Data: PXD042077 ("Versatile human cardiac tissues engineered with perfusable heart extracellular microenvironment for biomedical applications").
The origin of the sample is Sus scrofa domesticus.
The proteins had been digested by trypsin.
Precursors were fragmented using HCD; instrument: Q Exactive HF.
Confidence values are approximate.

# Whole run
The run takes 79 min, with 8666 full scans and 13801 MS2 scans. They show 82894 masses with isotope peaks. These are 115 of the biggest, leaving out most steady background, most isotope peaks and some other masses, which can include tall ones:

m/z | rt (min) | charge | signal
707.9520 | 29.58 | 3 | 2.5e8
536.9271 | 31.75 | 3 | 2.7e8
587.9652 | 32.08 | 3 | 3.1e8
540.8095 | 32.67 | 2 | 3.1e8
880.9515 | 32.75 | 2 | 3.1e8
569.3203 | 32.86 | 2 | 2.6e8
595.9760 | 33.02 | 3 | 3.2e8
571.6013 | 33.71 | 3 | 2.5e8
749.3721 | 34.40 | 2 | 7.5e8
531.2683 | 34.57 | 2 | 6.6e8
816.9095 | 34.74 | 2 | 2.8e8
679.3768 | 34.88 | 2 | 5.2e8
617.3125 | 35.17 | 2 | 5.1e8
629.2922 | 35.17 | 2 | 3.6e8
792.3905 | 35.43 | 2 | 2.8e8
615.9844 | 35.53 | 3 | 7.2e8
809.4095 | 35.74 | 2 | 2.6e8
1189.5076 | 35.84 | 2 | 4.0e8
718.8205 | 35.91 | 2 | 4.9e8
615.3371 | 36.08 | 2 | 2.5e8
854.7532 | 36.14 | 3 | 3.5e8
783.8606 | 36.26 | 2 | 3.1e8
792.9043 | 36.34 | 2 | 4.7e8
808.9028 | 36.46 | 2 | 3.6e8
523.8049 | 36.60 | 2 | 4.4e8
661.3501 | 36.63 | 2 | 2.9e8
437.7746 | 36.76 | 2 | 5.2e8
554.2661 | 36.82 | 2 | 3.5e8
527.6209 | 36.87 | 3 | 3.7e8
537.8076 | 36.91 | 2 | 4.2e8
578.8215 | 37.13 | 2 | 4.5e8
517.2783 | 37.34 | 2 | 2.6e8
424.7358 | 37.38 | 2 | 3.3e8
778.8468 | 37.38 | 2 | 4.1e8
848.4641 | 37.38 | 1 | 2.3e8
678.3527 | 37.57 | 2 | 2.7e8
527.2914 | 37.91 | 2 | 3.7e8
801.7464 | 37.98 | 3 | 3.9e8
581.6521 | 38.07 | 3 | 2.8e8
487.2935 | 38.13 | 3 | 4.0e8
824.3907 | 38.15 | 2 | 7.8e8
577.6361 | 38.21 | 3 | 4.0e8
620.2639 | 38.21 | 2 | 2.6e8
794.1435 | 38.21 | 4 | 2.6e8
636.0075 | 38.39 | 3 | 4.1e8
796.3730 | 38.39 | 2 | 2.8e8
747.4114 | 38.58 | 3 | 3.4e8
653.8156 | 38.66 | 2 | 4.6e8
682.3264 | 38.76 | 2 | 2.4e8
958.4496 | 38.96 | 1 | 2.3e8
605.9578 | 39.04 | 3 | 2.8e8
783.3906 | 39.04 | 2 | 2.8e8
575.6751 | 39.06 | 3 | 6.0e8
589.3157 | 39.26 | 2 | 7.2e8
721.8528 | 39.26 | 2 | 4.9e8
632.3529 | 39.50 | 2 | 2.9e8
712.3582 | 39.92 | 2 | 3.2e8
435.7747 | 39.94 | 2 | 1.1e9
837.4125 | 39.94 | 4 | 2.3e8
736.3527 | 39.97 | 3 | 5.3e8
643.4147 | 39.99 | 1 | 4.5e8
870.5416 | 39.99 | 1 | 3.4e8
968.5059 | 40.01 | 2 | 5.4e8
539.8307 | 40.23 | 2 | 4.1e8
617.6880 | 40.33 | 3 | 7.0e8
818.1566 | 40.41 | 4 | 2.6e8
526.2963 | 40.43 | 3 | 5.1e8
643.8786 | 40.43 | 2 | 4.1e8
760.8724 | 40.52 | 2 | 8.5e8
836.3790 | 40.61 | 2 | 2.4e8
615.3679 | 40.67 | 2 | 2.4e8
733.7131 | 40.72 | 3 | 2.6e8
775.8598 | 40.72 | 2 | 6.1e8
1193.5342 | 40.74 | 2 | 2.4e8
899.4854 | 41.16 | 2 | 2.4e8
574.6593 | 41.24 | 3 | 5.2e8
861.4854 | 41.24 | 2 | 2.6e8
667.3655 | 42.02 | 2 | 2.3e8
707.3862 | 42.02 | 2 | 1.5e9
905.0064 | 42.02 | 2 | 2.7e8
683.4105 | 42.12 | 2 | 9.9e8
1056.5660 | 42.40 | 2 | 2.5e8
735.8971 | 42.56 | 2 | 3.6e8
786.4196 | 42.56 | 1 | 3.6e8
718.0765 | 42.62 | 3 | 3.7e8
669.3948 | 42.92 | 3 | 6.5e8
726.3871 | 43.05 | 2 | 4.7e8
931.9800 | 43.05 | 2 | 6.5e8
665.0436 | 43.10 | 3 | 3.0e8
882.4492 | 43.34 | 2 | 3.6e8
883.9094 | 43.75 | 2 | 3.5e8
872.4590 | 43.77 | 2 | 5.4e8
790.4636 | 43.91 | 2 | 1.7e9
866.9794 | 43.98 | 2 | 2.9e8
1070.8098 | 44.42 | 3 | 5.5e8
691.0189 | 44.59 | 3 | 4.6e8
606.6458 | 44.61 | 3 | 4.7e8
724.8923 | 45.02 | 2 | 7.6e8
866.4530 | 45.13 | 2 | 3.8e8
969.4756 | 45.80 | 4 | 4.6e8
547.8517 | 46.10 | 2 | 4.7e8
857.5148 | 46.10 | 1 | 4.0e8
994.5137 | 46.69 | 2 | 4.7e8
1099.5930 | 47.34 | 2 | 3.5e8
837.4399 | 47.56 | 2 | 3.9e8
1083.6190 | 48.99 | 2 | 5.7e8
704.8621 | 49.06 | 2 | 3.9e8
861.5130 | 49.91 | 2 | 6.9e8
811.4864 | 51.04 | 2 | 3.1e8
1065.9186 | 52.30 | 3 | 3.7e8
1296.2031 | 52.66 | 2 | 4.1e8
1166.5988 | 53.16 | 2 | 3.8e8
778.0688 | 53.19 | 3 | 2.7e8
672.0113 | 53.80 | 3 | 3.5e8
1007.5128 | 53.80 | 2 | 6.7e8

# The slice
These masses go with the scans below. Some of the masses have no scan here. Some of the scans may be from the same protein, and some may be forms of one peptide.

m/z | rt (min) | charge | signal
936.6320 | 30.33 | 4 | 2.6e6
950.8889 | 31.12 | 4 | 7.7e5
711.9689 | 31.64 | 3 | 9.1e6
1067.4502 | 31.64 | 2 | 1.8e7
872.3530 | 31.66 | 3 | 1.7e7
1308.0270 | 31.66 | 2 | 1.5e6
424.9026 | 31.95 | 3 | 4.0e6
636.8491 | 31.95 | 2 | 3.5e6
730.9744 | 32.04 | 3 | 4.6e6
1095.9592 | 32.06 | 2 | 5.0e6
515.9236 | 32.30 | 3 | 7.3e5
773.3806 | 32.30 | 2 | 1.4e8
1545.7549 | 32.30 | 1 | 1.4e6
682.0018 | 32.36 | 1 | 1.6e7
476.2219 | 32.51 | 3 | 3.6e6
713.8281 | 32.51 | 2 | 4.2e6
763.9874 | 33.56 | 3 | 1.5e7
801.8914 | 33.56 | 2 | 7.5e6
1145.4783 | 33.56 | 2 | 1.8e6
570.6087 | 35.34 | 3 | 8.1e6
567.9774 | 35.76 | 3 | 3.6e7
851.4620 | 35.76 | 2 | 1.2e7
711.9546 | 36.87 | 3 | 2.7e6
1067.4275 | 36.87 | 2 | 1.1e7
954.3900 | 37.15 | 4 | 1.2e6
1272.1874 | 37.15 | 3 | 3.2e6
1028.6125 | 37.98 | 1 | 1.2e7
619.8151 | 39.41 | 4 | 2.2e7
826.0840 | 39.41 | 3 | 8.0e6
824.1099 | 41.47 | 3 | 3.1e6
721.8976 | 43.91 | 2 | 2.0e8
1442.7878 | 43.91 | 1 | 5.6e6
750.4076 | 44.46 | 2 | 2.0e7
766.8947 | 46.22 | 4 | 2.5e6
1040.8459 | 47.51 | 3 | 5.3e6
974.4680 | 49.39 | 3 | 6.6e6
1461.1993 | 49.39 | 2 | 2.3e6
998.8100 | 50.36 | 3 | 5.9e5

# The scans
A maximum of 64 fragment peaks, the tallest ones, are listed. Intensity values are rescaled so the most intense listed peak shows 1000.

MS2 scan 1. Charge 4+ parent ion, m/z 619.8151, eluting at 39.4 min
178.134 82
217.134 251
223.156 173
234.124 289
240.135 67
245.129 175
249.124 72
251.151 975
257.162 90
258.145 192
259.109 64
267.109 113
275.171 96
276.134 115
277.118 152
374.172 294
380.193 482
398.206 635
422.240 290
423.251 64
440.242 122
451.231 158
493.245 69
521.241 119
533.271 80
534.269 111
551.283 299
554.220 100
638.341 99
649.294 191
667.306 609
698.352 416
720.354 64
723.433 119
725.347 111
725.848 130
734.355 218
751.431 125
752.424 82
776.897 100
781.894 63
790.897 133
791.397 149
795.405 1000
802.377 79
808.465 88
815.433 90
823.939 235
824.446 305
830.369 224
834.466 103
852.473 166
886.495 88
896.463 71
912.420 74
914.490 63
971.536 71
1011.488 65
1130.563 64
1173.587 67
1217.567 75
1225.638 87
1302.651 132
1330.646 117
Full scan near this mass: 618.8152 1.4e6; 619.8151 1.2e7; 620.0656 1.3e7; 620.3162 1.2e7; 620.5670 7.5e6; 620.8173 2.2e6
Assigned peaks: y2 275.171 | y3 422.240 | y4 551.283 | y5 698.352 | y6 795.405 | y6^2 398.206 | y13^2 823.939 | b2 251.151 | b3 380.193 | b4 451.231 | b6 667.306 | b7 830.369 | b12^2 734.355 | b13^2 790.897 | y2-18 257.162 | y2-17 258.145 | y4-18 533.271 | y13-17^2 815.433 | b5-18 534.269 | b6-18 649.294 | b12-18^2 725.347 | b12-17^2 725.848 | b13-18^2 781.894 | a2 223.156 | a7 802.377 | internal PF-28 217.134 | internal PF 245.129 | internal FE-28 249.124 | internal FE-18 259.109 | internal HE 267.109 | internal FQ 276.134 | internal FE 277.118 | internal PFE 374.172 | internal PWR 440.242 | internal PFEF 521.241 | internal PWRPT 638.341 | internal PWRPTL 751.431 | b13^2 isotope 791.397 | y13^2 isotope 824.446
Leading candidate: LHEATDYPWRPTLTPFEFQK (almost certain, 99%)

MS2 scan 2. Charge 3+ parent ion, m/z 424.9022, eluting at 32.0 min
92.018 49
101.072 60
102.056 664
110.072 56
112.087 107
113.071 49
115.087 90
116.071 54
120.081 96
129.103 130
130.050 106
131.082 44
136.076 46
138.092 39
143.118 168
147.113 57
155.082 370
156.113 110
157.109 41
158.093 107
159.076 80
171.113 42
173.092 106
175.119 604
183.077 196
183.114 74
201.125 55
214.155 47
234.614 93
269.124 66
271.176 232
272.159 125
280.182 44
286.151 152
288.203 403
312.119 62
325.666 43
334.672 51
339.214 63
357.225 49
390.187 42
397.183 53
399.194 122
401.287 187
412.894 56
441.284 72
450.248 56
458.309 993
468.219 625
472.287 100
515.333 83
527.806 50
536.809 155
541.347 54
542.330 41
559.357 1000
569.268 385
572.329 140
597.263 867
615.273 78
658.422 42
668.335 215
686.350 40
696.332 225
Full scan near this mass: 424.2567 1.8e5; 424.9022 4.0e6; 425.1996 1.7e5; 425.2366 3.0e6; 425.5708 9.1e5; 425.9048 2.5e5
Assigned peaks: y1 175.119 | y2 288.203 | y3 401.287 | y4 458.309 | y5 559.357 | y5^2 280.182 | y6 658.422 | y8^2 472.287 | y9^2 536.809 | y10^2 572.329 | b5 615.273 | y1-18 157.109 | y1-17 158.093 | y2-17 271.176 | y4-17 441.284 | y5-18 541.347 | y5-17 542.330 | y9-18^2 527.806 | b2-18 183.077 | b3-18 312.119 | b4-18 468.219 | b4-18^2 234.614 | b5-18 597.263 | b6-18 696.332 | b7-18^2 399.194 | a1 102.056 | a2 173.092 | internal TG-28 131.082 | internal GL-28 143.118 | internal TG 159.076 | internal GL 171.113 | internal VT-18 183.114 | internal VT 201.125 | internal TGL 272.159 | internal ER 286.151 | Imm-R-17 112.087
Leading candidate: EAEREVTGLLR (almost certain, 99%)

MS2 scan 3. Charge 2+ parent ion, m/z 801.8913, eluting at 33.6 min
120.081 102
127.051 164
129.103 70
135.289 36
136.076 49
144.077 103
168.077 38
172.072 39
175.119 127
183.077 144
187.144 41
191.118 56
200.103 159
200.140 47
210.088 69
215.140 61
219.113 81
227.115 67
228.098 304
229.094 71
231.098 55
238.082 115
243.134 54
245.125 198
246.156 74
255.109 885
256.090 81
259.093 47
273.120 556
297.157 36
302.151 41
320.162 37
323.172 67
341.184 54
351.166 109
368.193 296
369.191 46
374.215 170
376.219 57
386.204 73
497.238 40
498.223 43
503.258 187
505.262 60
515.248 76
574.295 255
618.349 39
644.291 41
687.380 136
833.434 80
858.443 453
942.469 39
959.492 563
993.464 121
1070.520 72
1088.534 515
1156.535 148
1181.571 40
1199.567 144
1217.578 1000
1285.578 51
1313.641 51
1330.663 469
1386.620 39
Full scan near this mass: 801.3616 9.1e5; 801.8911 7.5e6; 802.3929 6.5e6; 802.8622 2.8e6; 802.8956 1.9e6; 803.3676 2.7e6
Assigned peaks: y1 175.119 | y2 246.156 | y3 374.215 | y4 503.258 | y5 574.295 | y6 687.380 | y8 858.443 | y9 959.492 | y10 1088.534 | y11 1217.578 | y12 1330.663 | b1 172.072 | b2 273.120 | b3 386.204 | b4 515.248 | b5 644.291 | y9-17 942.469 | y10-18 1070.520 | y11-18 1199.567 | y12-17 1313.641 | b2-18 255.109 | b2-17 256.090 | b3-18 368.193 | b4-18 497.238 | b4-17 498.223 | a1 144.077 | a2 245.125 | internal TI-28 187.144 | internal QA 200.103 | internal TI 215.140 | internal ET 231.098 | internal IE 243.134 | internal EE 259.093
Leading candidate: [+57.0215]-NTIEETGNLAEQAR (highly likely, 85%)

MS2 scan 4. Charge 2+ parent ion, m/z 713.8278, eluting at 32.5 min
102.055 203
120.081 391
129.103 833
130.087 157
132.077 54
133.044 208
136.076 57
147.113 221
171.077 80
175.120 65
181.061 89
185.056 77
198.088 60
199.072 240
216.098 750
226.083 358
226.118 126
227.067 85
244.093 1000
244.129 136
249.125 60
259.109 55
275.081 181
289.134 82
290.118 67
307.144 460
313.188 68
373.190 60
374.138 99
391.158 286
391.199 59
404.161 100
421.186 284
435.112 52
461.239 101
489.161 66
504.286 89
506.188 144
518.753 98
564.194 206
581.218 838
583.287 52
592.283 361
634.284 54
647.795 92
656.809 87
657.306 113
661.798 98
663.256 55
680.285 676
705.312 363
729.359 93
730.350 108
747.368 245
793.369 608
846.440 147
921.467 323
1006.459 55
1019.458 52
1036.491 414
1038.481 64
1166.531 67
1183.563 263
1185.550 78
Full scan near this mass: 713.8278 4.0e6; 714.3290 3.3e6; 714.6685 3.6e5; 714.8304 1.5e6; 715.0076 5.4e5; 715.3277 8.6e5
Assigned peaks: y1 147.113 | y2 307.144 | y3 421.186 | y4 581.218 | y5 680.285 | y6 793.369 | y7 921.467 | y7^2 461.239 | y8 1036.491 | y8^2 518.753 | y9 1183.563 | y9^2 592.283 | y10^2 656.809 | b2 244.093 | b3 391.158 | b4 506.188 | b5 634.284 | b6 747.368 | b7 846.440 | b8 1006.459 | y1-18 129.103 | y1-17 130.087 | y2-18 289.134 | y2-17 290.118 | y3-17 404.161 | y4-17 564.194 | y5-17 663.256 | y8-17 1019.458 | y9-17 1166.531 | y10-18^2 647.795 | b2-18 226.083 | b2-17 227.067 | b3-17 374.138 | b4-17 489.161 | b6-18 729.359 | a2 216.098 | parent-17^2 705.312 | internal DK 244.129 | internal C[+57.0215]N 275.081 | internal LVC[+57.0215] 373.190 | internal FDK 391.199 | internal C[+57.0215]NC[+57.0215] 435.112 | internal FDKL 504.286 | Imm-E 102.055 | Imm-F 120.081 | Imm-C(cam) 133.044 | y10^2 isotope 657.306
Leading candidate: NEFDKLVC[+57.0215]NC[+57.0215]K (almost certain, 99%)

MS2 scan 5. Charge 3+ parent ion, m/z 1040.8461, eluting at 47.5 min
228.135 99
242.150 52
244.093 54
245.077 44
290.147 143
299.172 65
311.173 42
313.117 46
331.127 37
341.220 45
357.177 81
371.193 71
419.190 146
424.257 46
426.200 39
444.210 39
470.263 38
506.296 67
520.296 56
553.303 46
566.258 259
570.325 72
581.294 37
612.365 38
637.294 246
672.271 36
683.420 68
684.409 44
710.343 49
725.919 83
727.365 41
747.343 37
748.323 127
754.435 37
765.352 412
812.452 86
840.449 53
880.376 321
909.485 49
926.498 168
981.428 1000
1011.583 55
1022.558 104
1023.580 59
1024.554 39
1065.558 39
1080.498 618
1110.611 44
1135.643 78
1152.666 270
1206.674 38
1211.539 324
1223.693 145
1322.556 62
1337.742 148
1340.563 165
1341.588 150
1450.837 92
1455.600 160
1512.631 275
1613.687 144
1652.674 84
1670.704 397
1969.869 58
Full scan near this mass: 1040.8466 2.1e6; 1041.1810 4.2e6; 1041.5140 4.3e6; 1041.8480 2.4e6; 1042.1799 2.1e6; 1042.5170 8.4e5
Assigned peaks: y2 290.147 | y3 419.190 | y4 566.258 | y5 637.294 | y6 765.352 | y7 880.376 | y8 981.428 | y9 1080.498 | y10 1211.539 | y11 1340.563 | y12 1455.600 | y13 1512.631 | y14 1613.687 | y15 1670.704 | b5 570.325 | b6 683.420 | b7 812.452 | b8 926.498 | b9^2 520.296 | b10 1152.666 | b11 1223.693 | b12 1337.742 | b13 1450.837 | b13^2 725.919 | b14^2 754.435 | y6-18 747.343 | y6-17 748.323 | y11-18 1322.556 | y15-18 1652.674 | b4-17 424.257 | b5-17 553.303 | b9-17 1022.558 | b10-17 1135.643 | b11-17 1206.674 | internal NL 228.135 | internal LQ 242.150 | internal EN 244.093 | internal DE 245.077 | internal IAN 299.172 | internal GTGD 331.127 | internal NLI 341.220 | internal LEN 357.177 | internal LQE 371.193 | internal VTDQ 444.210 | internal LENL 470.263
Leading candidate: AKLQELENLIANLGTGDEMVTDQAFEDR (almost certain, 98%)

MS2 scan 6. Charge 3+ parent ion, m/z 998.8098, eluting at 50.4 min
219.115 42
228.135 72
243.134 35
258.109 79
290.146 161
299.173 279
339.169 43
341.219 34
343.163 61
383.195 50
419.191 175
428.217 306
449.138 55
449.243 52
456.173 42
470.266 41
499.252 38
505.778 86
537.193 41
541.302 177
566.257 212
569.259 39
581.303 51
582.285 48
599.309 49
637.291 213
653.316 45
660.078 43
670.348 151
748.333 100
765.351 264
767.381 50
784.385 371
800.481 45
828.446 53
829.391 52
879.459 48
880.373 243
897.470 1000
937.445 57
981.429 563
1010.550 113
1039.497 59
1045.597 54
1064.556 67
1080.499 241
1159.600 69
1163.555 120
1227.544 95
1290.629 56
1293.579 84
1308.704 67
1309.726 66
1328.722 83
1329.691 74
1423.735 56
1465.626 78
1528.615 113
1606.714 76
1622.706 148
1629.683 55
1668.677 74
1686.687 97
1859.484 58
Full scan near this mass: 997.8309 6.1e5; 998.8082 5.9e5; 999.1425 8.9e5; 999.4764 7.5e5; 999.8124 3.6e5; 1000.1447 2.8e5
Against scan 5, the neutral mass is about 126.11 Da lighter. The peaks in common include that scan's y2, y3, y4, y5, y6, y7, y8 and y9.
Assigned peaks: y2 290.146 | y3 419.191 | y4 566.257 | y5 637.291 | y6 765.351 | y7 880.373 | y8 981.429 | y9 1080.499 | y10 1227.544 | y13 1528.615 | y14 1629.683 | y15 1686.687 | b2 299.173 | b3 428.217 | b4 541.302 | b5 670.348 | b6 784.385 | b7 897.470 | b8 1010.550 | b11 1308.704 | y6-17 748.333 | y15-64 1622.706 | y15-18 1668.677 | b5-17 653.316 | b7-18 879.459 | b9-17 1064.556 | internal AF 219.115 | internal NL 228.135 | internal EL 243.134 | internal QE 258.109 | internal NLI 341.219 | internal GDEM[+15.9949] 449.138 | internal LENL 470.266
Leading candidate: [+57.0215]-LQELENLIANLGTGDEM[+15.9949]VTDQAFEDR (more likely than not, 75%)

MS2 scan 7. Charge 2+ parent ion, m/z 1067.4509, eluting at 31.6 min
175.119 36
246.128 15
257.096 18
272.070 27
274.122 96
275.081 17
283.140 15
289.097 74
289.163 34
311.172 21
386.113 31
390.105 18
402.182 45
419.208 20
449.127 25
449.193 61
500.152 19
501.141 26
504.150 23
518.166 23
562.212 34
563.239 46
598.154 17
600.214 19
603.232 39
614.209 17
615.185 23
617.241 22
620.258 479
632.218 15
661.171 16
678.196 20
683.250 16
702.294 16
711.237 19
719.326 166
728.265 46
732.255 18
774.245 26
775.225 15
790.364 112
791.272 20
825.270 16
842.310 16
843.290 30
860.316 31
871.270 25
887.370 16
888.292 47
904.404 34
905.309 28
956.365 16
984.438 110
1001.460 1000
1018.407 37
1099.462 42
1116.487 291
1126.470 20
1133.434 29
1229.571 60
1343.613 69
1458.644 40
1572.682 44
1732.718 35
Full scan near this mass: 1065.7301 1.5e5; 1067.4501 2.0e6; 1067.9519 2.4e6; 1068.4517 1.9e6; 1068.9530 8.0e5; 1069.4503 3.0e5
Assigned peaks: y1 175.119 | y2 289.163 | y3 449.193 | y4 563.239 | y5 620.258 | y6 719.326 | y7 790.364 | y8 904.404 | y9 1001.460 | y10 1116.487 | y11 1229.571 | y12 1343.613 | y13 1458.644 | y14 1572.682 | y15 1732.718 | b2 274.122 | b3 402.182 | b4 562.212 | b8 1018.407 | b9 1133.434 | y5-17 603.232 | y6-17 702.294 | y9-17 984.438 | y10-17 1099.462 | b7-17 888.292 | a2 246.128 | internal C[+57.0215]N 275.081 | internal PNA 283.140 | internal C[+57.0215]Q 289.097 | internal C[+57.0215]ND 390.105 | internal C[+57.0215]QC[+57.0215] 449.127 | internal C[+57.0215]NDN 504.150 | internal QC[+57.0215]ND 518.166
Leading candidate: LC[+57.0215]QC[+57.0215]NDNIDPNAVGNC[+57.0215]NR (almost certain, 99%)

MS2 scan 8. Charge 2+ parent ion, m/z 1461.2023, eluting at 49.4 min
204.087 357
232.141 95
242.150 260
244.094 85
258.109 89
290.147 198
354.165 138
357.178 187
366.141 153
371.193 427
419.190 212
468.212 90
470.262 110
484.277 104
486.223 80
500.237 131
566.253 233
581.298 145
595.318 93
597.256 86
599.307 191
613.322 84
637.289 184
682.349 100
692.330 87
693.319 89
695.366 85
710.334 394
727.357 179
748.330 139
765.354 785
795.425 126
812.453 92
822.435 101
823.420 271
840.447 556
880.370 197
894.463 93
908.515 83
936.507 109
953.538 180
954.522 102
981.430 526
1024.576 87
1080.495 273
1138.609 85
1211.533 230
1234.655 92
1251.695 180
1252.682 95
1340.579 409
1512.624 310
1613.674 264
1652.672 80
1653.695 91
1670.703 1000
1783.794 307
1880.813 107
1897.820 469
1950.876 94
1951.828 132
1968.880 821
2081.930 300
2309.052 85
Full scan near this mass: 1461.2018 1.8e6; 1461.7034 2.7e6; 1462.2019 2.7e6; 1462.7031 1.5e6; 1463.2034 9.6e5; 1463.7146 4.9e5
Against scan 5, the neutral mass is about 199.13 Da lighter. Shared peaks include that scan's y7, y8, y9, y10, y11, y13, y14 and y15. Moved by the same mass: that scan's b5 to 371.193 (b3 here), b7 to 613.322 (b5 here), b8 to 727.357 (b6 here), b10 to 953.538 (b8 here), b11 to 1024.576 (b9 here).
Assigned peaks: y2 290.147 | y3 419.190 | y4 566.253 | y5 637.289 | y6 765.354 | y7 880.370 | y8 981.430 | y9 1080.495 | y10 1211.533 | y11 1340.579 | y13 1512.624 | y14 1613.674 | y15 1670.703 | y16 1783.794 | y17 1897.820 | y18 1968.880 | y19 2081.930 | y21 2309.052 | b2 242.150 | b3 371.193 | b4 484.277 | b5 613.322 | b6 727.357 | b7 840.447 | b8 953.538 | b9 1024.576 | b10 1138.609 | b11 1251.695 | y6-17 748.330 | y15-18 1652.672 | y15-17 1653.695 | y17-17 1880.813 | y18-18 1950.876 | y18-17 1951.828 | b3-17 354.165 | b5-18 595.318 | b6-17 710.334 | b7-18 822.435 | b7-17 823.420 | b8-17 936.507 | b11-17 1234.655 | a7 812.453 | internal EN 244.094 | internal QE 258.109 | internal LEN 357.178 | internal LENL 470.262 | internal ELEN 486.223 | internal QELE 500.237
Leading candidate: LQELENLIANLGTGDEMVTDQAFEDR (almost certain, 99%)

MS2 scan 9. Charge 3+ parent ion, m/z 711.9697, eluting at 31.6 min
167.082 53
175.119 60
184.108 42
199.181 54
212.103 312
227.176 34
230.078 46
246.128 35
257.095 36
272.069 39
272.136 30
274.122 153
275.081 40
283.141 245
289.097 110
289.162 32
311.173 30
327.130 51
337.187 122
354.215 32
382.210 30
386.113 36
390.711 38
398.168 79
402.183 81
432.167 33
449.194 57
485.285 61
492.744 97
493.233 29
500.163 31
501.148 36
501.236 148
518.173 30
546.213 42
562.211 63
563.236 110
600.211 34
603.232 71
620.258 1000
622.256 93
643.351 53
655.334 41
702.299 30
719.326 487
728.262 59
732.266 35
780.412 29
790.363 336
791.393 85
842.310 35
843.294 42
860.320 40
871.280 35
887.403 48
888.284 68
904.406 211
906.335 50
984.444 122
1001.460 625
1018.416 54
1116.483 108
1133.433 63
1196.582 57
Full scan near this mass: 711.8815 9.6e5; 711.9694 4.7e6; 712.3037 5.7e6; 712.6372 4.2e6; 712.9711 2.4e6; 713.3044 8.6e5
The same neutral mass as scan 7, in a different charge state and at about the same time. The peaks in common include that scan's y3, y4, y5, y6, y7, y8, y9 and y10.
Assigned peaks: y1 175.119 | y2 289.162 | y3 449.194 | y4 563.236 | y5 620.258 | y6 719.326 | y7 790.363 | y8 904.406 | y9 1001.460 | y9^2 501.236 | y10 1116.483 | b2 274.122 | b3 402.183 | b4 562.211 | b8 1018.416 | b9 1133.433 | y2-17 272.136 | y3-17 432.167 | y4-17 546.213 | y5-17 603.232 | y6-17 702.299 | a2 246.128 | internal PN-28 184.108 | internal PN 212.103 | internal ND 230.078 | internal C[+57.0215]N 275.081 | internal PNA 283.141 | internal C[+57.0215]Q 289.097 | internal DPN 327.130 | internal PNAV 382.210 | internal DPNA 398.168
Leading candidate: LC[+57.0215]QC[+57.0215]NDNIDPNAVGNC[+57.0215]NR (almost certain, 99%)

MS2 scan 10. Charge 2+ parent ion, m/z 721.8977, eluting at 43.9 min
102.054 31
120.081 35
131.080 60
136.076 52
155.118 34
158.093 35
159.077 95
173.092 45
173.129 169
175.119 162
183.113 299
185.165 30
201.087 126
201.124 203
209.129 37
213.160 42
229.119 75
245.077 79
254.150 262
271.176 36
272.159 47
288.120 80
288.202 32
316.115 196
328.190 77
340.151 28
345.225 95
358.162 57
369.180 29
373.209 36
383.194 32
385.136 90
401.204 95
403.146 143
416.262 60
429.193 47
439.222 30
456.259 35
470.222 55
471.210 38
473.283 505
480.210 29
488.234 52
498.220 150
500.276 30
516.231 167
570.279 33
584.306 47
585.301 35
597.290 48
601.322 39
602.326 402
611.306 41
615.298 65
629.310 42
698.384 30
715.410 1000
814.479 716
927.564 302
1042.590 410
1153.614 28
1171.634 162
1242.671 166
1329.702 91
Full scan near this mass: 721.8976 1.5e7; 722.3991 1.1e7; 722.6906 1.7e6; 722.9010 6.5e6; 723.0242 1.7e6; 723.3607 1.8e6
Assigned peaks: y1 175.119 | y2 288.202 | y3 345.225 | y4 416.262 | y5 473.283 | y6 602.326 | y7 715.410 | y8 814.479 | y9 927.564 | y10 1042.590 | y11 1171.634 | y12 1242.671 | y13 1329.702 | b2 201.124 | b3 272.159 | b4 401.204 | b5 516.231 | b6 629.310 | y1-17 158.093 | y2-17 271.176 | y5-17 456.259 | y6-17 585.301 | y7-17 698.384 | y11-18 1153.614 | b2-18 183.113 | b3-18 254.150 | b4-18 383.194 | b5-18 498.220 | b6-18 611.306 | a2 173.129 | a4 373.209 | a5 488.234 | a6 601.322 | internal SA-28 131.080 | internal SA 159.077 | internal AE-28 173.092 | internal LV-28 185.165 | internal AE 201.087 | internal LV 213.160 | internal DL 229.119 | internal ED 245.077 | internal SAE 288.120 | internal AED 316.115 | internal EDL-18 340.151 | internal EDL 358.162 | internal SAED 403.146 | Imm-E 102.054
Leading candidate: LSAEDLVLEGAGLR (almost certain, 99%)

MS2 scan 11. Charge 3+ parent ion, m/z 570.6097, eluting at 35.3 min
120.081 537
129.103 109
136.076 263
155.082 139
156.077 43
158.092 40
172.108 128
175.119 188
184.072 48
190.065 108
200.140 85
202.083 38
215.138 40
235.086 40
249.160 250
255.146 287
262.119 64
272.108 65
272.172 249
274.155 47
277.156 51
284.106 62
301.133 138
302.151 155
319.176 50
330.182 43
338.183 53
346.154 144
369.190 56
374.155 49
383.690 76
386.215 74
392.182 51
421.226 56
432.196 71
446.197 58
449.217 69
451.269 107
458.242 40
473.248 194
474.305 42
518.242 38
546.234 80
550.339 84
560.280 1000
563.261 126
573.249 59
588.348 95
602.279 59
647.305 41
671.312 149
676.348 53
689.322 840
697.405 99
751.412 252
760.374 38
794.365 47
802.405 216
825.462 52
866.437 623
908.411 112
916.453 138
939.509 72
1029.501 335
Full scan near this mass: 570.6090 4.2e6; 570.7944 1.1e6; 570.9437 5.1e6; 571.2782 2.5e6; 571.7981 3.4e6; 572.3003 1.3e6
Assigned peaks: y1 175.119 | y2 272.172 | y3 386.215 | y4 473.248 | y5 560.280 | y6 689.322 | y7 802.405 | y8 916.453 | b2 346.154 | b6 794.365 | b7 908.411 | y1-17 158.092 | y2-17 255.146 | y3-17 369.190 | y6-18 671.312 | b7-17^2 446.197 | a1 190.065 | internal PG 155.082 | internal SN-18 184.072 | internal SN 202.083 | internal FN 262.119 | internal PGF 302.151 | internal PGFF 449.217 | internal PGFFN 563.261 | internal PGFFNL 676.348 | Imm-F 120.081
Leading candidate: [+57.0215]-C[+57.0215]KPGFFNLESSNPR (more likely than not, 70%)

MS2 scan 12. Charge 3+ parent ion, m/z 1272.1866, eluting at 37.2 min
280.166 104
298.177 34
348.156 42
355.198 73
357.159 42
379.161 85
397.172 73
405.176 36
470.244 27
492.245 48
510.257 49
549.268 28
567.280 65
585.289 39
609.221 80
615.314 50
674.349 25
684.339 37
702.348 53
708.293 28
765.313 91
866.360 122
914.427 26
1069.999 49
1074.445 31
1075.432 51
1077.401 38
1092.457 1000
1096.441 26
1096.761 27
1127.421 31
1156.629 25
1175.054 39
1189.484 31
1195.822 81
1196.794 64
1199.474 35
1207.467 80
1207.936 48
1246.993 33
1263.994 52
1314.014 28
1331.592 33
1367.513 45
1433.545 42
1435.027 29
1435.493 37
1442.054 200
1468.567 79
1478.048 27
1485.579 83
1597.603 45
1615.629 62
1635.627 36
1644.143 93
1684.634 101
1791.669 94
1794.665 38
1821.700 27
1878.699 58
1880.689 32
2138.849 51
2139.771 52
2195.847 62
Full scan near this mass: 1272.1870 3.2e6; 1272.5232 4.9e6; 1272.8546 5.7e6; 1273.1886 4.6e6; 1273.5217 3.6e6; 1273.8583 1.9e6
Assigned peaks: y4 609.221 | y5 708.293 | y6 765.313 | y7 866.360 | y9 1092.457 | y11 1367.513 | y12 1468.567 | y13 1597.603 | y14 1684.634 | y15 1821.700 | y16 1878.699 | y19^2 1127.421 | y21^2 1263.994 | y24^2 1442.054 | y25^2 1485.579 | y27^2 1615.629 | y28^2 1644.143 | b6 585.289 | y9-18 1074.445 | y9-17 1075.432 | y10-18 1189.484 | y24-17^2 1433.545 | y28-17^2 1635.627 | b4-18 397.172 | b5-18 510.257 | b6-18 567.280 | b9-18 914.427 | internal PSL-18 280.166 | internal PSL 298.177 | internal PYS 348.156 | internal PSLG 355.198 | internal PC[+57.0215]V 357.159 | internal GPYS 405.176 | internal PC[+57.0215]VL 470.244 | internal PSLGPY 615.314
Leading candidate: ETPSLGPYSPC[+57.0215]VLC[+57.0215]TC[+57.0215]NGHSETC[+57.0215]DPETGVC[+57.0215]NC[+57.0215]R (almost certain, 99%)

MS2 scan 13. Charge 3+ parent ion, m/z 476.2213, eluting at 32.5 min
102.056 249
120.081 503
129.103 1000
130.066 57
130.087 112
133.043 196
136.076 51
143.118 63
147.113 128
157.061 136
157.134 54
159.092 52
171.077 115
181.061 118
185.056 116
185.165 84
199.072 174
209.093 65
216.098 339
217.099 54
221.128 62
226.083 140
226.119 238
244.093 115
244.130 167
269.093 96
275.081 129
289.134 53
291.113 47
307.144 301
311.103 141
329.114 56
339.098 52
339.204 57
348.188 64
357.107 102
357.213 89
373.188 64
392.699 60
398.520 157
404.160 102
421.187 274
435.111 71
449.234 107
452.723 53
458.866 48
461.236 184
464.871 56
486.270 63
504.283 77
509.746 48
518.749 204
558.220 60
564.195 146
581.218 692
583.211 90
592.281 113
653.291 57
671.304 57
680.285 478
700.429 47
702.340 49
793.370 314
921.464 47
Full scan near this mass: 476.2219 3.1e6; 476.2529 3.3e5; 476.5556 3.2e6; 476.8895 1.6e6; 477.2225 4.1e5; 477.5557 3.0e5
The same neutral mass as scan 4, at another charge and at about the same time. Recurring here: scan 4's y3, y4, y5, y6, y7, y7^2, y8^2 and y9^2.
Assigned peaks: y1 147.113 | y2 307.144 | y3 421.187 | y4 581.218 | y4^2 291.113 | y5 680.285 | y6 793.370 | y7 921.464 | y7^2 461.236 | y8^2 518.749 | y9^2 592.281 | b2 244.093 | y1-18 129.103 | y1-17 130.087 | y2-18 289.134 | y3-17 404.160 | y4-17 564.195 | y7-17^2 452.723 | y8-18^2 509.746 | b2-18 226.083 | a2 216.098 | internal DK 244.130 | internal C[+57.0215]N 275.081 | internal DKL 357.213 | internal LVC[+57.0215] 373.188 | internal C[+57.0215]NC[+57.0215] 435.111 | internal FDKL 504.283 | Imm-E 102.056 | Imm-F 120.081 | Imm-C(cam) 133.043
Leading candidate: NEFDKLVC[+57.0215]NC[+57.0215]K (almost certain, 99%)

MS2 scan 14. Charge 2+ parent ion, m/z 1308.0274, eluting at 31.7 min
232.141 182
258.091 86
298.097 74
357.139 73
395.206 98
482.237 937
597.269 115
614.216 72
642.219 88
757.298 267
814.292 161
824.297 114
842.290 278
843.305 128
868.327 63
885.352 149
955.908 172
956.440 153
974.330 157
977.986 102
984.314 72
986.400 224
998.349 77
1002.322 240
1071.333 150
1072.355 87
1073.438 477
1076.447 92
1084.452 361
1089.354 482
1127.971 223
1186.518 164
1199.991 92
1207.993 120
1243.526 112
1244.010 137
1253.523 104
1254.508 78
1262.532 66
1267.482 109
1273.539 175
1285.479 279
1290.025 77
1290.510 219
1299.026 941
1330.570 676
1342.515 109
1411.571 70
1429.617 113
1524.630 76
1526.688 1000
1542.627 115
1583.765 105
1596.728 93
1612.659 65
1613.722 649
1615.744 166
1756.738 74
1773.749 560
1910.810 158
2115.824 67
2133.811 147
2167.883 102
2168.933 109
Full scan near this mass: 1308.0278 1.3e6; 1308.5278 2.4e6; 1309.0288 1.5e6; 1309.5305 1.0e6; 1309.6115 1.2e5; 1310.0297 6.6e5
Assigned peaks: y2 232.141 | y3 395.206 | y4 482.237 | y5 597.269 | y6 757.298 | y7 885.352 | y8 986.400 | y9 1073.438 | y10 1186.518 | y11 1273.539 | y12 1330.570 | y14 1526.688 | y15 1613.722 | y16 1773.749 | y17 1910.810 | y17^2 955.908 | y19 2167.883 | y19^2 1084.452 | y20^2 1127.971 | y21^2 1207.993 | b7 842.290 | b8 1002.322 | b9 1089.354 | b11 1285.479 | b12 1342.515 | b14 1542.627 | b19 2133.811 | y7-17 868.327 | y16-17 1756.738 | b8-18 984.314 | b9-18 1071.333 | b11-18 1267.482 | b19-18 2115.824 | a8 974.330 | parent-18^2 1299.026 | internal PC[+57.0215] 258.091 | internal C[+57.0215]H 298.097
Leading candidate: EAC[+57.0215]SPC[+57.0215]HC[+57.0215]SPVGSLSTQC[+57.0215]DSYGR (almost certain, 99%)

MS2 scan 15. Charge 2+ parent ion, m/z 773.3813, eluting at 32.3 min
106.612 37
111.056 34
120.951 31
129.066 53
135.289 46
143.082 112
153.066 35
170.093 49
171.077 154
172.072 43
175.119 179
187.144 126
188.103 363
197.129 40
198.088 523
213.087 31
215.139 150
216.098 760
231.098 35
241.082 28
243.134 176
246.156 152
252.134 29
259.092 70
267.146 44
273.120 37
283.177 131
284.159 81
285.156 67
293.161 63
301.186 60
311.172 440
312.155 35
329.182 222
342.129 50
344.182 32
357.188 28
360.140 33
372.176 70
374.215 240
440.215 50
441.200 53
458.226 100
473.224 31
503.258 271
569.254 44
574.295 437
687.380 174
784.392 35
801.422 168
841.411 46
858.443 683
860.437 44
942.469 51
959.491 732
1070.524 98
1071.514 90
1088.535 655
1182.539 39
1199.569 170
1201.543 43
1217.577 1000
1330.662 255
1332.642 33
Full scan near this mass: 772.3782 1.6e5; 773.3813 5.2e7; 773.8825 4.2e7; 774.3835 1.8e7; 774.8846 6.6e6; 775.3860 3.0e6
Against scan 3, this peptide measures about 57.02 Da lighter. Recurring here: scan 3's y4, y5, y6, y8, y9, y10, y11 and y12. Moved by the same mass: that scan's b2 to 216.098, b3 to 329.182, b4 to 458.226.
Assigned peaks: y1 175.119 | y2 246.156 | y3 374.215 | y4 503.258 | y5 574.295 | y6 687.380 | y7 801.422 | y8 858.443 | y9 959.491 | y10 1088.535 | y11 1217.577 | y12 1330.662 | b2 216.098 | b3 329.182 | b4 458.226 | y3-17 357.188 | y7-17 784.392 | y8-17 841.411 | y9-17 942.469 | y10-18 1070.524 | y10-17 1071.514 | y11-18 1199.569 | b2-18 198.088 | b3-18 311.172 | b3-17 312.155 | b4-18 440.215 | b4-17 441.200 | b5-18 569.254 | a2 188.103 | a3 301.186 | internal GN 172.072 | internal TI-28 187.144 | internal TI-18 197.129 | internal ET-18 213.087 | internal TI 215.139 | internal ET 231.098 | internal EE-18 241.082 | internal IE 243.134 | internal EE 259.092 | internal TGN 273.120 | internal GNL 285.156 | internal EET-18 342.129 | internal TIE 344.182 | internal EET 360.140 | internal IEE 372.176 | internal TIEE 473.224
Leading candidate: NTIEETGNLAEQAR (almost certain, 99%)

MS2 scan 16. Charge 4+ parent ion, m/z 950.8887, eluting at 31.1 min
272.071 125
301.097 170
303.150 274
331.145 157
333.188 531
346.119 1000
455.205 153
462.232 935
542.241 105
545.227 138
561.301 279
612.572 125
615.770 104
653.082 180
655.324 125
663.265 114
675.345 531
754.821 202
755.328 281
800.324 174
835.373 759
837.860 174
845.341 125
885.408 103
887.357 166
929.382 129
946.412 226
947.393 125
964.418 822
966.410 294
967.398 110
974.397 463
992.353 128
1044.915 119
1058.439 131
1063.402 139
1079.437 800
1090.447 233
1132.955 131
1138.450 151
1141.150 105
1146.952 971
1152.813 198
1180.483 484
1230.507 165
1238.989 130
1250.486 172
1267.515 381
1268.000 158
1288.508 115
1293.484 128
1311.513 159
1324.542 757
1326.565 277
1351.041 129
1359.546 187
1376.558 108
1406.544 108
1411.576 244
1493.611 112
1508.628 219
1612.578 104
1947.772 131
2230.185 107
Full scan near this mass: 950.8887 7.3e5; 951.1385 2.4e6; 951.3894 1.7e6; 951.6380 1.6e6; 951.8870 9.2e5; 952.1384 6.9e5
Assigned peaks: y3 333.188 | y4 462.232 | y5 561.301 | y6 675.345 | y7 835.373 | y8 964.418 | y9 1079.437 | y10 1180.483 | y11 1267.515 | y12 1324.542 | y13 1411.576 | y14 1508.628 | y14^2 754.821 | y22^2 1250.486 | b2 346.119 | b5 663.265 | b6 800.324 | b7 887.357 | b10 1230.507 | b10^2 615.770 | b14^2 837.860 | b16^2 966.410 | b19^2 1146.952 | b21^2 1238.989 | b22^3 845.341 | y8-18 946.412 | y8-17 947.393 | y20-18^2 1132.955 | b9-18^2 542.241 | b19-17^2 1138.450 | internal PGYH 455.205 | internal PGYHSL 655.324 | y14^2 isotope 755.328
Leading candidate: [+57.0215]-C[+57.0215]QPGYHSLTEAGC[+57.0215]RPC[+57.0215]SC[+57.0215]NPSGSTDEC[+57.0215]NVETGR (more likely than not, 70%)

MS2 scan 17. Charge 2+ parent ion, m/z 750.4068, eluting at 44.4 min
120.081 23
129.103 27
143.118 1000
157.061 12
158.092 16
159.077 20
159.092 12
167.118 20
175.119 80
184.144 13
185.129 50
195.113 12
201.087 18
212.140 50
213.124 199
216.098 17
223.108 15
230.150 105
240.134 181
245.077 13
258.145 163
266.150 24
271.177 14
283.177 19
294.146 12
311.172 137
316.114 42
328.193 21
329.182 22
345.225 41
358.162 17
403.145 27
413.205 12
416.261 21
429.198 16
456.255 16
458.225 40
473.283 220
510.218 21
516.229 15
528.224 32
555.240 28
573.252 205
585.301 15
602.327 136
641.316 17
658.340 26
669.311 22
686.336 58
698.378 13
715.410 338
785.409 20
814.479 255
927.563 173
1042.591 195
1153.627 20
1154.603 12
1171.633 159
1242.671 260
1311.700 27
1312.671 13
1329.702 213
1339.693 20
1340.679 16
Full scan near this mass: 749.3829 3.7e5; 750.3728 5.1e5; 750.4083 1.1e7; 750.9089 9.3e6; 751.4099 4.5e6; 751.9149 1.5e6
Against scan 10, this peptide measures about 57.02 Da heavier. The peaks in common include that scan's y6, y7, y8, y9, y10, y11, y12 and y13. Shifted by that mass: scan 10's b2 to 258.145, b3 to 329.182, b4 to 458.225, b5 to 573.252, b6 to 686.336.
Assigned peaks: y1 175.119 | y3 345.225 | y4 416.261 | y5 473.283 | y6 602.327 | y7 715.410 | y8 814.479 | y9 927.563 | y10 1042.591 | y11 1171.633 | y12 1242.671 | y13 1329.702 | b2 258.145 | b3 329.182 | b4 458.225 | b5 573.252 | b6 686.336 | b7 785.409 | y1-17 158.092 | y2-17 271.177 | y5-17 456.255 | y6-17 585.301 | y7-17 698.378 | y11-18 1153.627 | y11-17 1154.603 | y13-18 1311.700 | y13-17 1312.671 | b2-18 240.134 | b3-18 311.172 | b5-18 555.240 | a1 143.118 | a2 230.150 | a6 658.340 | internal SA 159.077 | internal AE 201.087 | internal ED 245.077 | internal AED 316.114 | internal EDL 358.162 | internal SAED 403.145 | internal AEDL 429.198
Leading candidate: [+57.0215]-LSAEDLVLEGAGLR (more likely than not, 75%)

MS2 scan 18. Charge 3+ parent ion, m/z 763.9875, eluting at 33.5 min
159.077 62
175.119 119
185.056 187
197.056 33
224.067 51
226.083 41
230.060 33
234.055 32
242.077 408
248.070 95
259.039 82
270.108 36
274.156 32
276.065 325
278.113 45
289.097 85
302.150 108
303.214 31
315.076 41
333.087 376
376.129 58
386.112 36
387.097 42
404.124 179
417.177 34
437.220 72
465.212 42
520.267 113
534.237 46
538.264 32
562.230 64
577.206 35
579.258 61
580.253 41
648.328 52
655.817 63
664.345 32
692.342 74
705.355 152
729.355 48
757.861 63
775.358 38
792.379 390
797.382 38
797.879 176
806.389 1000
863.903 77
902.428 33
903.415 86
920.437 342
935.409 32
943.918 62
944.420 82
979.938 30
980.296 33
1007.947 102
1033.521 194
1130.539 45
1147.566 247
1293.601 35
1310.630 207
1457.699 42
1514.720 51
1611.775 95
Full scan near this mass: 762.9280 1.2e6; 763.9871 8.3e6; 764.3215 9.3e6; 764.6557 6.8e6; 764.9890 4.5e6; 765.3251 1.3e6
Assigned peaks: y1 175.119 | y2 303.214 | y4 520.267 | y5 648.328 | y7 792.379 | y8 920.437 | y9 1033.521 | y10 1147.566 | y11 1310.630 | y11^2 655.817 | y12 1457.699 | y12^2 729.355 | y13 1514.720 | y13^2 757.861 | y14 1611.775 | y14^2 806.389 | y15^2 863.903 | y16^2 943.918 | y18^2 1007.947 | b2 276.065 | b3 333.087 | b4 404.124 | y7-17 775.358 | y8-18 902.428 | y8-17 903.415 | y10-17 1130.539 | y11-17 1293.601 | y14-18^2 797.382 | y14-17^2 797.879 | y16-17^2 935.409 | b3-18 315.076 | b4-18 386.112 | a2 248.070 | a4 376.129 | internal DPG 270.108 | internal YN 278.113 | internal C[+57.0215]GA 289.097 | internal PGF 302.150 | internal DPGF 417.177 | internal PGFY 465.212 | internal FYNL 538.264 | internal PGFYN 579.258 | internal PGFYNL 692.342 | y16^2 isotope 944.420
Leading candidate: DC[+57.0215]GAC[+57.0215]DPGFYNLQSGQGC[+57.0215]KR (almost certain, 99%)

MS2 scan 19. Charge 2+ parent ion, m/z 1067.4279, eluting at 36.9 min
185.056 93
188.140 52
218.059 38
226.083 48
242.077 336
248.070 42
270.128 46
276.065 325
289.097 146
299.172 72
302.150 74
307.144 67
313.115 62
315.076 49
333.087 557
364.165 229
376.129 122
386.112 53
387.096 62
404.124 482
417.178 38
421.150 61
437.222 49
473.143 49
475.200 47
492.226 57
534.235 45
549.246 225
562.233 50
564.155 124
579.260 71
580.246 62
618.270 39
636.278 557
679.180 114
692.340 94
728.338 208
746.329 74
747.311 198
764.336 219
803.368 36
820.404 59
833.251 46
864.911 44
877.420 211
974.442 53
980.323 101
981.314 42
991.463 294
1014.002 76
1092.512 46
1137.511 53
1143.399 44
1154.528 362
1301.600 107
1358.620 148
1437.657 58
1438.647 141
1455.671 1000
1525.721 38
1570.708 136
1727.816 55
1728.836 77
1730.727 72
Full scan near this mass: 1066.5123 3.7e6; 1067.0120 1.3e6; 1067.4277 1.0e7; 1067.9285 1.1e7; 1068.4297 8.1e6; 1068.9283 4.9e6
Against scan 18, this peptide measures about 156.10 Da lighter. Recurring here: that scan's b2, b3 and b4. Shifted by that mass: scan 18's y4 to 364.165 (y3 here), y5 to 492.226 (y4 here), y7 to 636.278 (y6 here), y8 to 764.336 (y7 here), y9 to 877.420 (y8 here).
Assigned peaks: y2 307.144 | y3 364.165 | y4 492.226 | y5 549.246 | y6 636.278 | y7 764.336 | y8 877.420 | y9 991.463 | y10 1154.528 | y11 1301.600 | y12 1358.620 | y13 1455.671 | y13^2 728.338 | y14 1570.708 | y15 1730.727 | b2 276.065 | b3 333.087 | b4 404.124 | b5 564.155 | b6 679.180 | b8 833.251 | b9 980.323 | b10 1143.399 | y4-17 475.200 | y6-18 618.270 | y7-18 746.329 | y7-17 747.311 | y9-17 974.442 | y10-17 1137.511 | y13-18 1437.657 | y13-17 1438.647 | b3-18 315.076 | b4-18 386.112 | a2 248.070 | a4 376.129 | internal C[+57.0215]G 218.059 | internal C[+57.0215]GA 289.097 | internal PGF 302.150 | internal DPGF 417.178 | internal PGFYN 579.260 | internal PGFYNL 692.340
Leading candidate: DC[+57.0215]GAC[+57.0215]DPGFYNLQSGQGC[+57.0215]K (almost certain, 99%)

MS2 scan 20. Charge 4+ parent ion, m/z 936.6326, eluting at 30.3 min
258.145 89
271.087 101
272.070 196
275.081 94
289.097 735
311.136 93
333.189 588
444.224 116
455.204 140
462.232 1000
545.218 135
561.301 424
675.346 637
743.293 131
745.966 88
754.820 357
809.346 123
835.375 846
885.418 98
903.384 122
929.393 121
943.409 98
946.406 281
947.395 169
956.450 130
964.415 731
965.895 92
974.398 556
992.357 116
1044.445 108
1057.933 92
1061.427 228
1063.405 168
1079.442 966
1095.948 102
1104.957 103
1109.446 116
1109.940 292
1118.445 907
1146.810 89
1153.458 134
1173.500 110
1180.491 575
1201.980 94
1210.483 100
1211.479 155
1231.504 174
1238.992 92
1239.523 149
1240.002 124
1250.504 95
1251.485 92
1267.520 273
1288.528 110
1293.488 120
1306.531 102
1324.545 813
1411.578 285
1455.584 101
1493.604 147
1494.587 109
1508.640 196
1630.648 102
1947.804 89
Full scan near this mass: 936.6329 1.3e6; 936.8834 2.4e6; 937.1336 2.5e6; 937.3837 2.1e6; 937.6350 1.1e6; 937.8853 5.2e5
Assigned peaks: y3 333.189 | y4 462.232 | y5 561.301 | y6 675.346 | y7 835.375 | y8 964.415 | y9 1079.442 | y10 1180.491 | y11 1267.520 | y12 1324.545 | y13 1411.578 | y14 1508.640 | y14^2 754.820 | y22^2 1250.504 | b2 289.097 | b6 743.293 | b8 943.409 | b10 1173.500 | b14^2 809.346 | b18^2 1061.427 | b19^2 1118.445 | b19^3 745.966 | b21^2 1210.483 | b22^2 1238.992 | y4-18 444.224 | y8-18 946.406 | y8-17 947.395 | y12-18 1306.531 | b2-18 271.087 | b2-17 272.070 | b19-18^2 1109.446 | b19-17^2 1109.940 | b21-17^2 1201.980 | internal C[+57.0215]N 275.081 | internal PGYH 455.204 | internal PSGSTD 545.218
Leading candidate: C[+57.0215]QPGYHSLTEAGC[+57.0215]RPC[+57.0215]SC[+57.0215]NPSGSTDEC[+57.0215]NVETGR (almost certain, 99%)

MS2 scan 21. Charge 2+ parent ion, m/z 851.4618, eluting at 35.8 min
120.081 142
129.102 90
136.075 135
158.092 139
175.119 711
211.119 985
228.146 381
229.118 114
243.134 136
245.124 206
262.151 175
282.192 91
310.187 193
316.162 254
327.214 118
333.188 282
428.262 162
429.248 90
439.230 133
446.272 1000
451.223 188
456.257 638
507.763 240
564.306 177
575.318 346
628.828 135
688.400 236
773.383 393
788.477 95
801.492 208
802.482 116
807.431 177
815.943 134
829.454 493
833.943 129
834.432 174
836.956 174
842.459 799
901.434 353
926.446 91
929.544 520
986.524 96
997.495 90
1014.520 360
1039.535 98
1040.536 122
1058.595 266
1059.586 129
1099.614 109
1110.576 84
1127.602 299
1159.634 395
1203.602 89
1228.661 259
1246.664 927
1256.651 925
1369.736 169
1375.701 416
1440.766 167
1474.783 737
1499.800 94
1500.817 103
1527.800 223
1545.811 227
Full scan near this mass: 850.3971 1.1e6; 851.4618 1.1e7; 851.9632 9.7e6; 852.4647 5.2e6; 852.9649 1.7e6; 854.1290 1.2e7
Assigned peaks: y1 175.119 | y2 262.151 | y3 333.188 | y4 446.272 | y5 575.318 | y6 688.400 | y7 801.492 | y8 929.544 | y9 1058.595 | y10 1159.634 | y11 1246.664 | y12 1375.701 | y13 1474.783 | y14^2 815.943 | b2 228.146 | b3 327.214 | b4 456.257 | b7 773.383 | b8 901.434 | b8^2 451.223 | b9 1014.520 | b9^2 507.763 | b10 1127.602 | b10^2 564.306 | b11 1256.651 | b11^2 628.828 | b12 1369.736 | b13 1440.766 | b14 1527.800 | y1-17 158.092 | y2-17 245.124 | y3-17 316.162 | y4-18 428.262 | y4-17 429.248 | y11-18 1228.661 | y14-17^2 807.431 | b2-17 211.119 | b3-17 310.187 | b4-17 439.230 | b9-17 997.495 | b10-17 1110.576 | a9 986.524 | a10 1099.614 | a14 1499.800 | parent-18^2 842.459 | internal VE 229.118 | internal IE 243.134 | a14 isotope 1500.817
Leading candidate: ARVESTEQLIEIASR (almost certain, 99%)

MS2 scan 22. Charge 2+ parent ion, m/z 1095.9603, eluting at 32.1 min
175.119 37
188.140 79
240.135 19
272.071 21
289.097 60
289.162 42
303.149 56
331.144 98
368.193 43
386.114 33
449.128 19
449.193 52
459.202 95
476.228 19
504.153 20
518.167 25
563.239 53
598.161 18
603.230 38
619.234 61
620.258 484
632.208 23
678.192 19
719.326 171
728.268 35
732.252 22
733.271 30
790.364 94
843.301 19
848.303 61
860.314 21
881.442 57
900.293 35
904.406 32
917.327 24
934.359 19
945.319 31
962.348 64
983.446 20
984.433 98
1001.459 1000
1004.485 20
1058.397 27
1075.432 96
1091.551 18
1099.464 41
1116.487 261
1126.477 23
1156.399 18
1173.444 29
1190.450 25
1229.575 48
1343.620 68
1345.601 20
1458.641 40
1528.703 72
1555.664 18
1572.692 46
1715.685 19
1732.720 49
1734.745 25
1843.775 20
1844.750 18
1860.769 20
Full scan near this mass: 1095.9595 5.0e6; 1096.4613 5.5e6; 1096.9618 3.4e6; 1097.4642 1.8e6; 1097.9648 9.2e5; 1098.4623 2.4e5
Compared with scan 9, this peptide measures about 57.02 Da heavier. Shared peaks include that scan's y3, y4, y5, y6, y7, y8, y9 and y10. Moved by the same mass: scan 9's b2 to 331.144, b3 to 459.202, b4 to 619.234, b8 to 1075.432, b9 to 1190.450.
Assigned peaks: y1 175.119 | y2 289.162 | y3 449.193 | y4 563.239 | y5 620.258 | y6 719.326 | y7 790.364 | y8 904.406 | y9 1001.459 | y10 1116.487 | y11 1229.575 | y12 1343.620 | y13 1458.641 | y14 1572.692 | y15 1732.720 | y16 1860.769 | b2 331.144 | b3 459.202 | b4 619.234 | b5 733.271 | b6 848.303 | b7 962.348 | b8 1075.432 | b9 1190.450 | y5-17 603.230 | y9-17 984.433 | y10-17 1099.464 | y14-17 1555.664 | y15-17 1715.685 | b7-17 945.319 | b8-17 1058.397 | a2 303.149 | internal C[+57.0215]Q 289.097 | internal C[+57.0215]QC[+57.0215] 449.128 | internal C[+57.0215]NDN 504.153 | internal QC[+57.0215]ND 518.167
Leading candidate: [+57.0215]-LC[+57.0215]QC[+57.0215]NDNIDPNAVGNC[+57.0215]NR (highly likely, 85%)

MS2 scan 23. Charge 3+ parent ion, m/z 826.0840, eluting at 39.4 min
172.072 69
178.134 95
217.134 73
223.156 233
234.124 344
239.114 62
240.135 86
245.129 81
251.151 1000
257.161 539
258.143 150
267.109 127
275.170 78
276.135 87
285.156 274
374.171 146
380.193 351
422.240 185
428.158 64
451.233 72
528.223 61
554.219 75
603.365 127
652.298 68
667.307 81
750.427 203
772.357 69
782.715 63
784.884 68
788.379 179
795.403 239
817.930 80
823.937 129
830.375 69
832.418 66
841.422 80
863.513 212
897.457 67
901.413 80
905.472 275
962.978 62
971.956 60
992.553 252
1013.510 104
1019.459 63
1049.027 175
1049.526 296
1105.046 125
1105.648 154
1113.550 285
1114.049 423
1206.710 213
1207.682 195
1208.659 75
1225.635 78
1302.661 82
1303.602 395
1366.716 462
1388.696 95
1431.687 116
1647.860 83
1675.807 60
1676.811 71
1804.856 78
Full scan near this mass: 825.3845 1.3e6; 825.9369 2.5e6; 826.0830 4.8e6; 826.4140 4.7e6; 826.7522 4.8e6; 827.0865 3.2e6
Same neutral mass as scan 1, at another charge and at about the same time. The peaks in common include scan 1's b3, b4, b6, b7, y2, y3, y6 and y13^2.
Assigned peaks: y2 275.170 | y3 422.240 | y6 795.403 | y13^2 823.937 | y14^2 905.472 | y15^2 962.978 | y16^2 1013.510 | y17^2 1049.027 | y18^2 1113.550 | b2 251.151 | b3 380.193 | b4 451.233 | b6 667.307 | b7 830.375 | b14^2 841.422 | y2-18 257.161 | y2-17 258.143 | y18-17^2 1105.046 | b14-18^2 832.418 | a2 223.156 | internal PFE 374.171 | y17^2 isotope 1049.526 | y18^2 isotope 1114.049
Leading candidate: LHEATDYPWRPTLTPFEFQK (highly likely, 90%)

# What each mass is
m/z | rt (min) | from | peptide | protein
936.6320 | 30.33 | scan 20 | C[+57.0215]QPGYHSLTEAGC[+57.0215]RPC[+57.0215]SC[+57.0215]NPSGSTDEC[+57.0215]NVETGR | LAMC1
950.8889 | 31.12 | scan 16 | [+57.0215]-C[+57.0215]QPGYHSLTEAGC[+57.0215]RPC[+57.0215]SC[+57.0215]NPSGSTDEC[+57.0215]NVETGR (uncertain) | LAMC1, if the peptide is right
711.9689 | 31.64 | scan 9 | LC[+57.0215]QC[+57.0215]NDNIDPNAVGNC[+57.0215]NR | LAMC1
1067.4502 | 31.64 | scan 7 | LC[+57.0215]QC[+57.0215]NDNIDPNAVGNC[+57.0215]NR | LAMC1
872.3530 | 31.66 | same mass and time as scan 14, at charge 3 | EAC[+57.0215]SPC[+57.0215]HC[+57.0215]SPVGSLSTQC[+57.0215]DSYGR | LAMC1
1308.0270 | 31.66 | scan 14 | EAC[+57.0215]SPC[+57.0215]HC[+57.0215]SPVGSLSTQC[+57.0215]DSYGR | LAMC1
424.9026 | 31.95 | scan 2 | EAEREVTGLLR | a variant or close relative of LAMC1
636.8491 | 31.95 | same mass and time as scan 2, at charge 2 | EAEREVTGLLR | a variant or close relative of LAMC1
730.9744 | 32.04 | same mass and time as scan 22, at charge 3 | [+57.0215]-LC[+57.0215]QC[+57.0215]NDNIDPNAVGNC[+57.0215]NR | LAMC1
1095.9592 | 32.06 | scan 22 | [+57.0215]-LC[+57.0215]QC[+57.0215]NDNIDPNAVGNC[+57.0215]NR | LAMC1
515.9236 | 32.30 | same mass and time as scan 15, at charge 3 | NTIEETGNLAEQAR | LAMC1
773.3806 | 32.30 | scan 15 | NTIEETGNLAEQAR | LAMC1
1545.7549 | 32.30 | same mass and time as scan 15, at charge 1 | NTIEETGNLAEQAR | LAMC1
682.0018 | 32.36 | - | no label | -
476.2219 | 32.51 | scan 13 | NEFDKLVC[+57.0215]NC[+57.0215]K | LAMC1
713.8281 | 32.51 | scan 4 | NEFDKLVC[+57.0215]NC[+57.0215]K | LAMC1
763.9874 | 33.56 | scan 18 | DC[+57.0215]GAC[+57.0215]DPGFYNLQSGQGC[+57.0215]KR | LAMC1
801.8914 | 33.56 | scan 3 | [+57.0215]-NTIEETGNLAEQAR | LAMC1
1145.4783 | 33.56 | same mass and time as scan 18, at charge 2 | DC[+57.0215]GAC[+57.0215]DPGFYNLQSGQGC[+57.0215]KR | LAMC1
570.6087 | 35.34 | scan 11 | [+57.0215]-C[+57.0215]KPGFFNLESSNPR (uncertain) | LAMC1, if the peptide is right
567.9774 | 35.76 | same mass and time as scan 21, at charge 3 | ARVESTEQLIEIASR | LAMC1
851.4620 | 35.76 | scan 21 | ARVESTEQLIEIASR | LAMC1
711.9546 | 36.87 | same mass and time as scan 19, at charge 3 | DC[+57.0215]GAC[+57.0215]DPGFYNLQSGQGC[+57.0215]K | LAMC1
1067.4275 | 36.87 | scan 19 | DC[+57.0215]GAC[+57.0215]DPGFYNLQSGQGC[+57.0215]K | LAMC1
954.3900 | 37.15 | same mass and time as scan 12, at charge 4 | ETPSLGPYSPC[+57.0215]VLC[+57.0215]TC[+57.0215]NGHSETC[+57.0215]DPETGVC[+57.0215]NC[+57.0215]R | LAMC1
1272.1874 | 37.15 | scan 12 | ETPSLGPYSPC[+57.0215]VLC[+57.0215]TC[+57.0215]NGHSETC[+57.0215]DPETGVC[+57.0215]NC[+57.0215]R | LAMC1
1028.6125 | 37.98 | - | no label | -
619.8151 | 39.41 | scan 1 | LHEATDYPWRPTLTPFEFQK | LAMC1
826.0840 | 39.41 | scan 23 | LHEATDYPWRPTLTPFEFQK | LAMC1
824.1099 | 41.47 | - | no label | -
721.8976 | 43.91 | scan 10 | LSAEDLVLEGAGLR | LAMC1
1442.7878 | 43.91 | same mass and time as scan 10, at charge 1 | LSAEDLVLEGAGLR | LAMC1
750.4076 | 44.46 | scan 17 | [+57.0215]-LSAEDLVLEGAGLR (uncertain) | LAMC1, if the peptide is right
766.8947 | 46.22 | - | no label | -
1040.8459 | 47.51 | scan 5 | AKLQELENLIANLGTGDEMVTDQAFEDR | LAMC1
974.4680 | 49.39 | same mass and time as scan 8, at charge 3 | LQELENLIANLGTGDEMVTDQAFEDR | LAMC1
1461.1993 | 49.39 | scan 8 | LQELENLIANLGTGDEMVTDQAFEDR | LAMC1
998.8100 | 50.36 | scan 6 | [+57.0215]-LQELENLIANLGTGDEM[+15.9949]VTDQAFEDR (uncertain) | LAMC1, if the peptide is right

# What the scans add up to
- Scans 1, 2, 3, 4, 5, 7, 8, 9, 10, 12, 13, 14, 15, 18, 19, 20, 21, 22 and 23: 14 peptides of Laminin subunit gamma-1 (LAMC1, A0A8D0REQ7) or of its close relatives. Scans 6, 11, 16 and 17 may belong here too.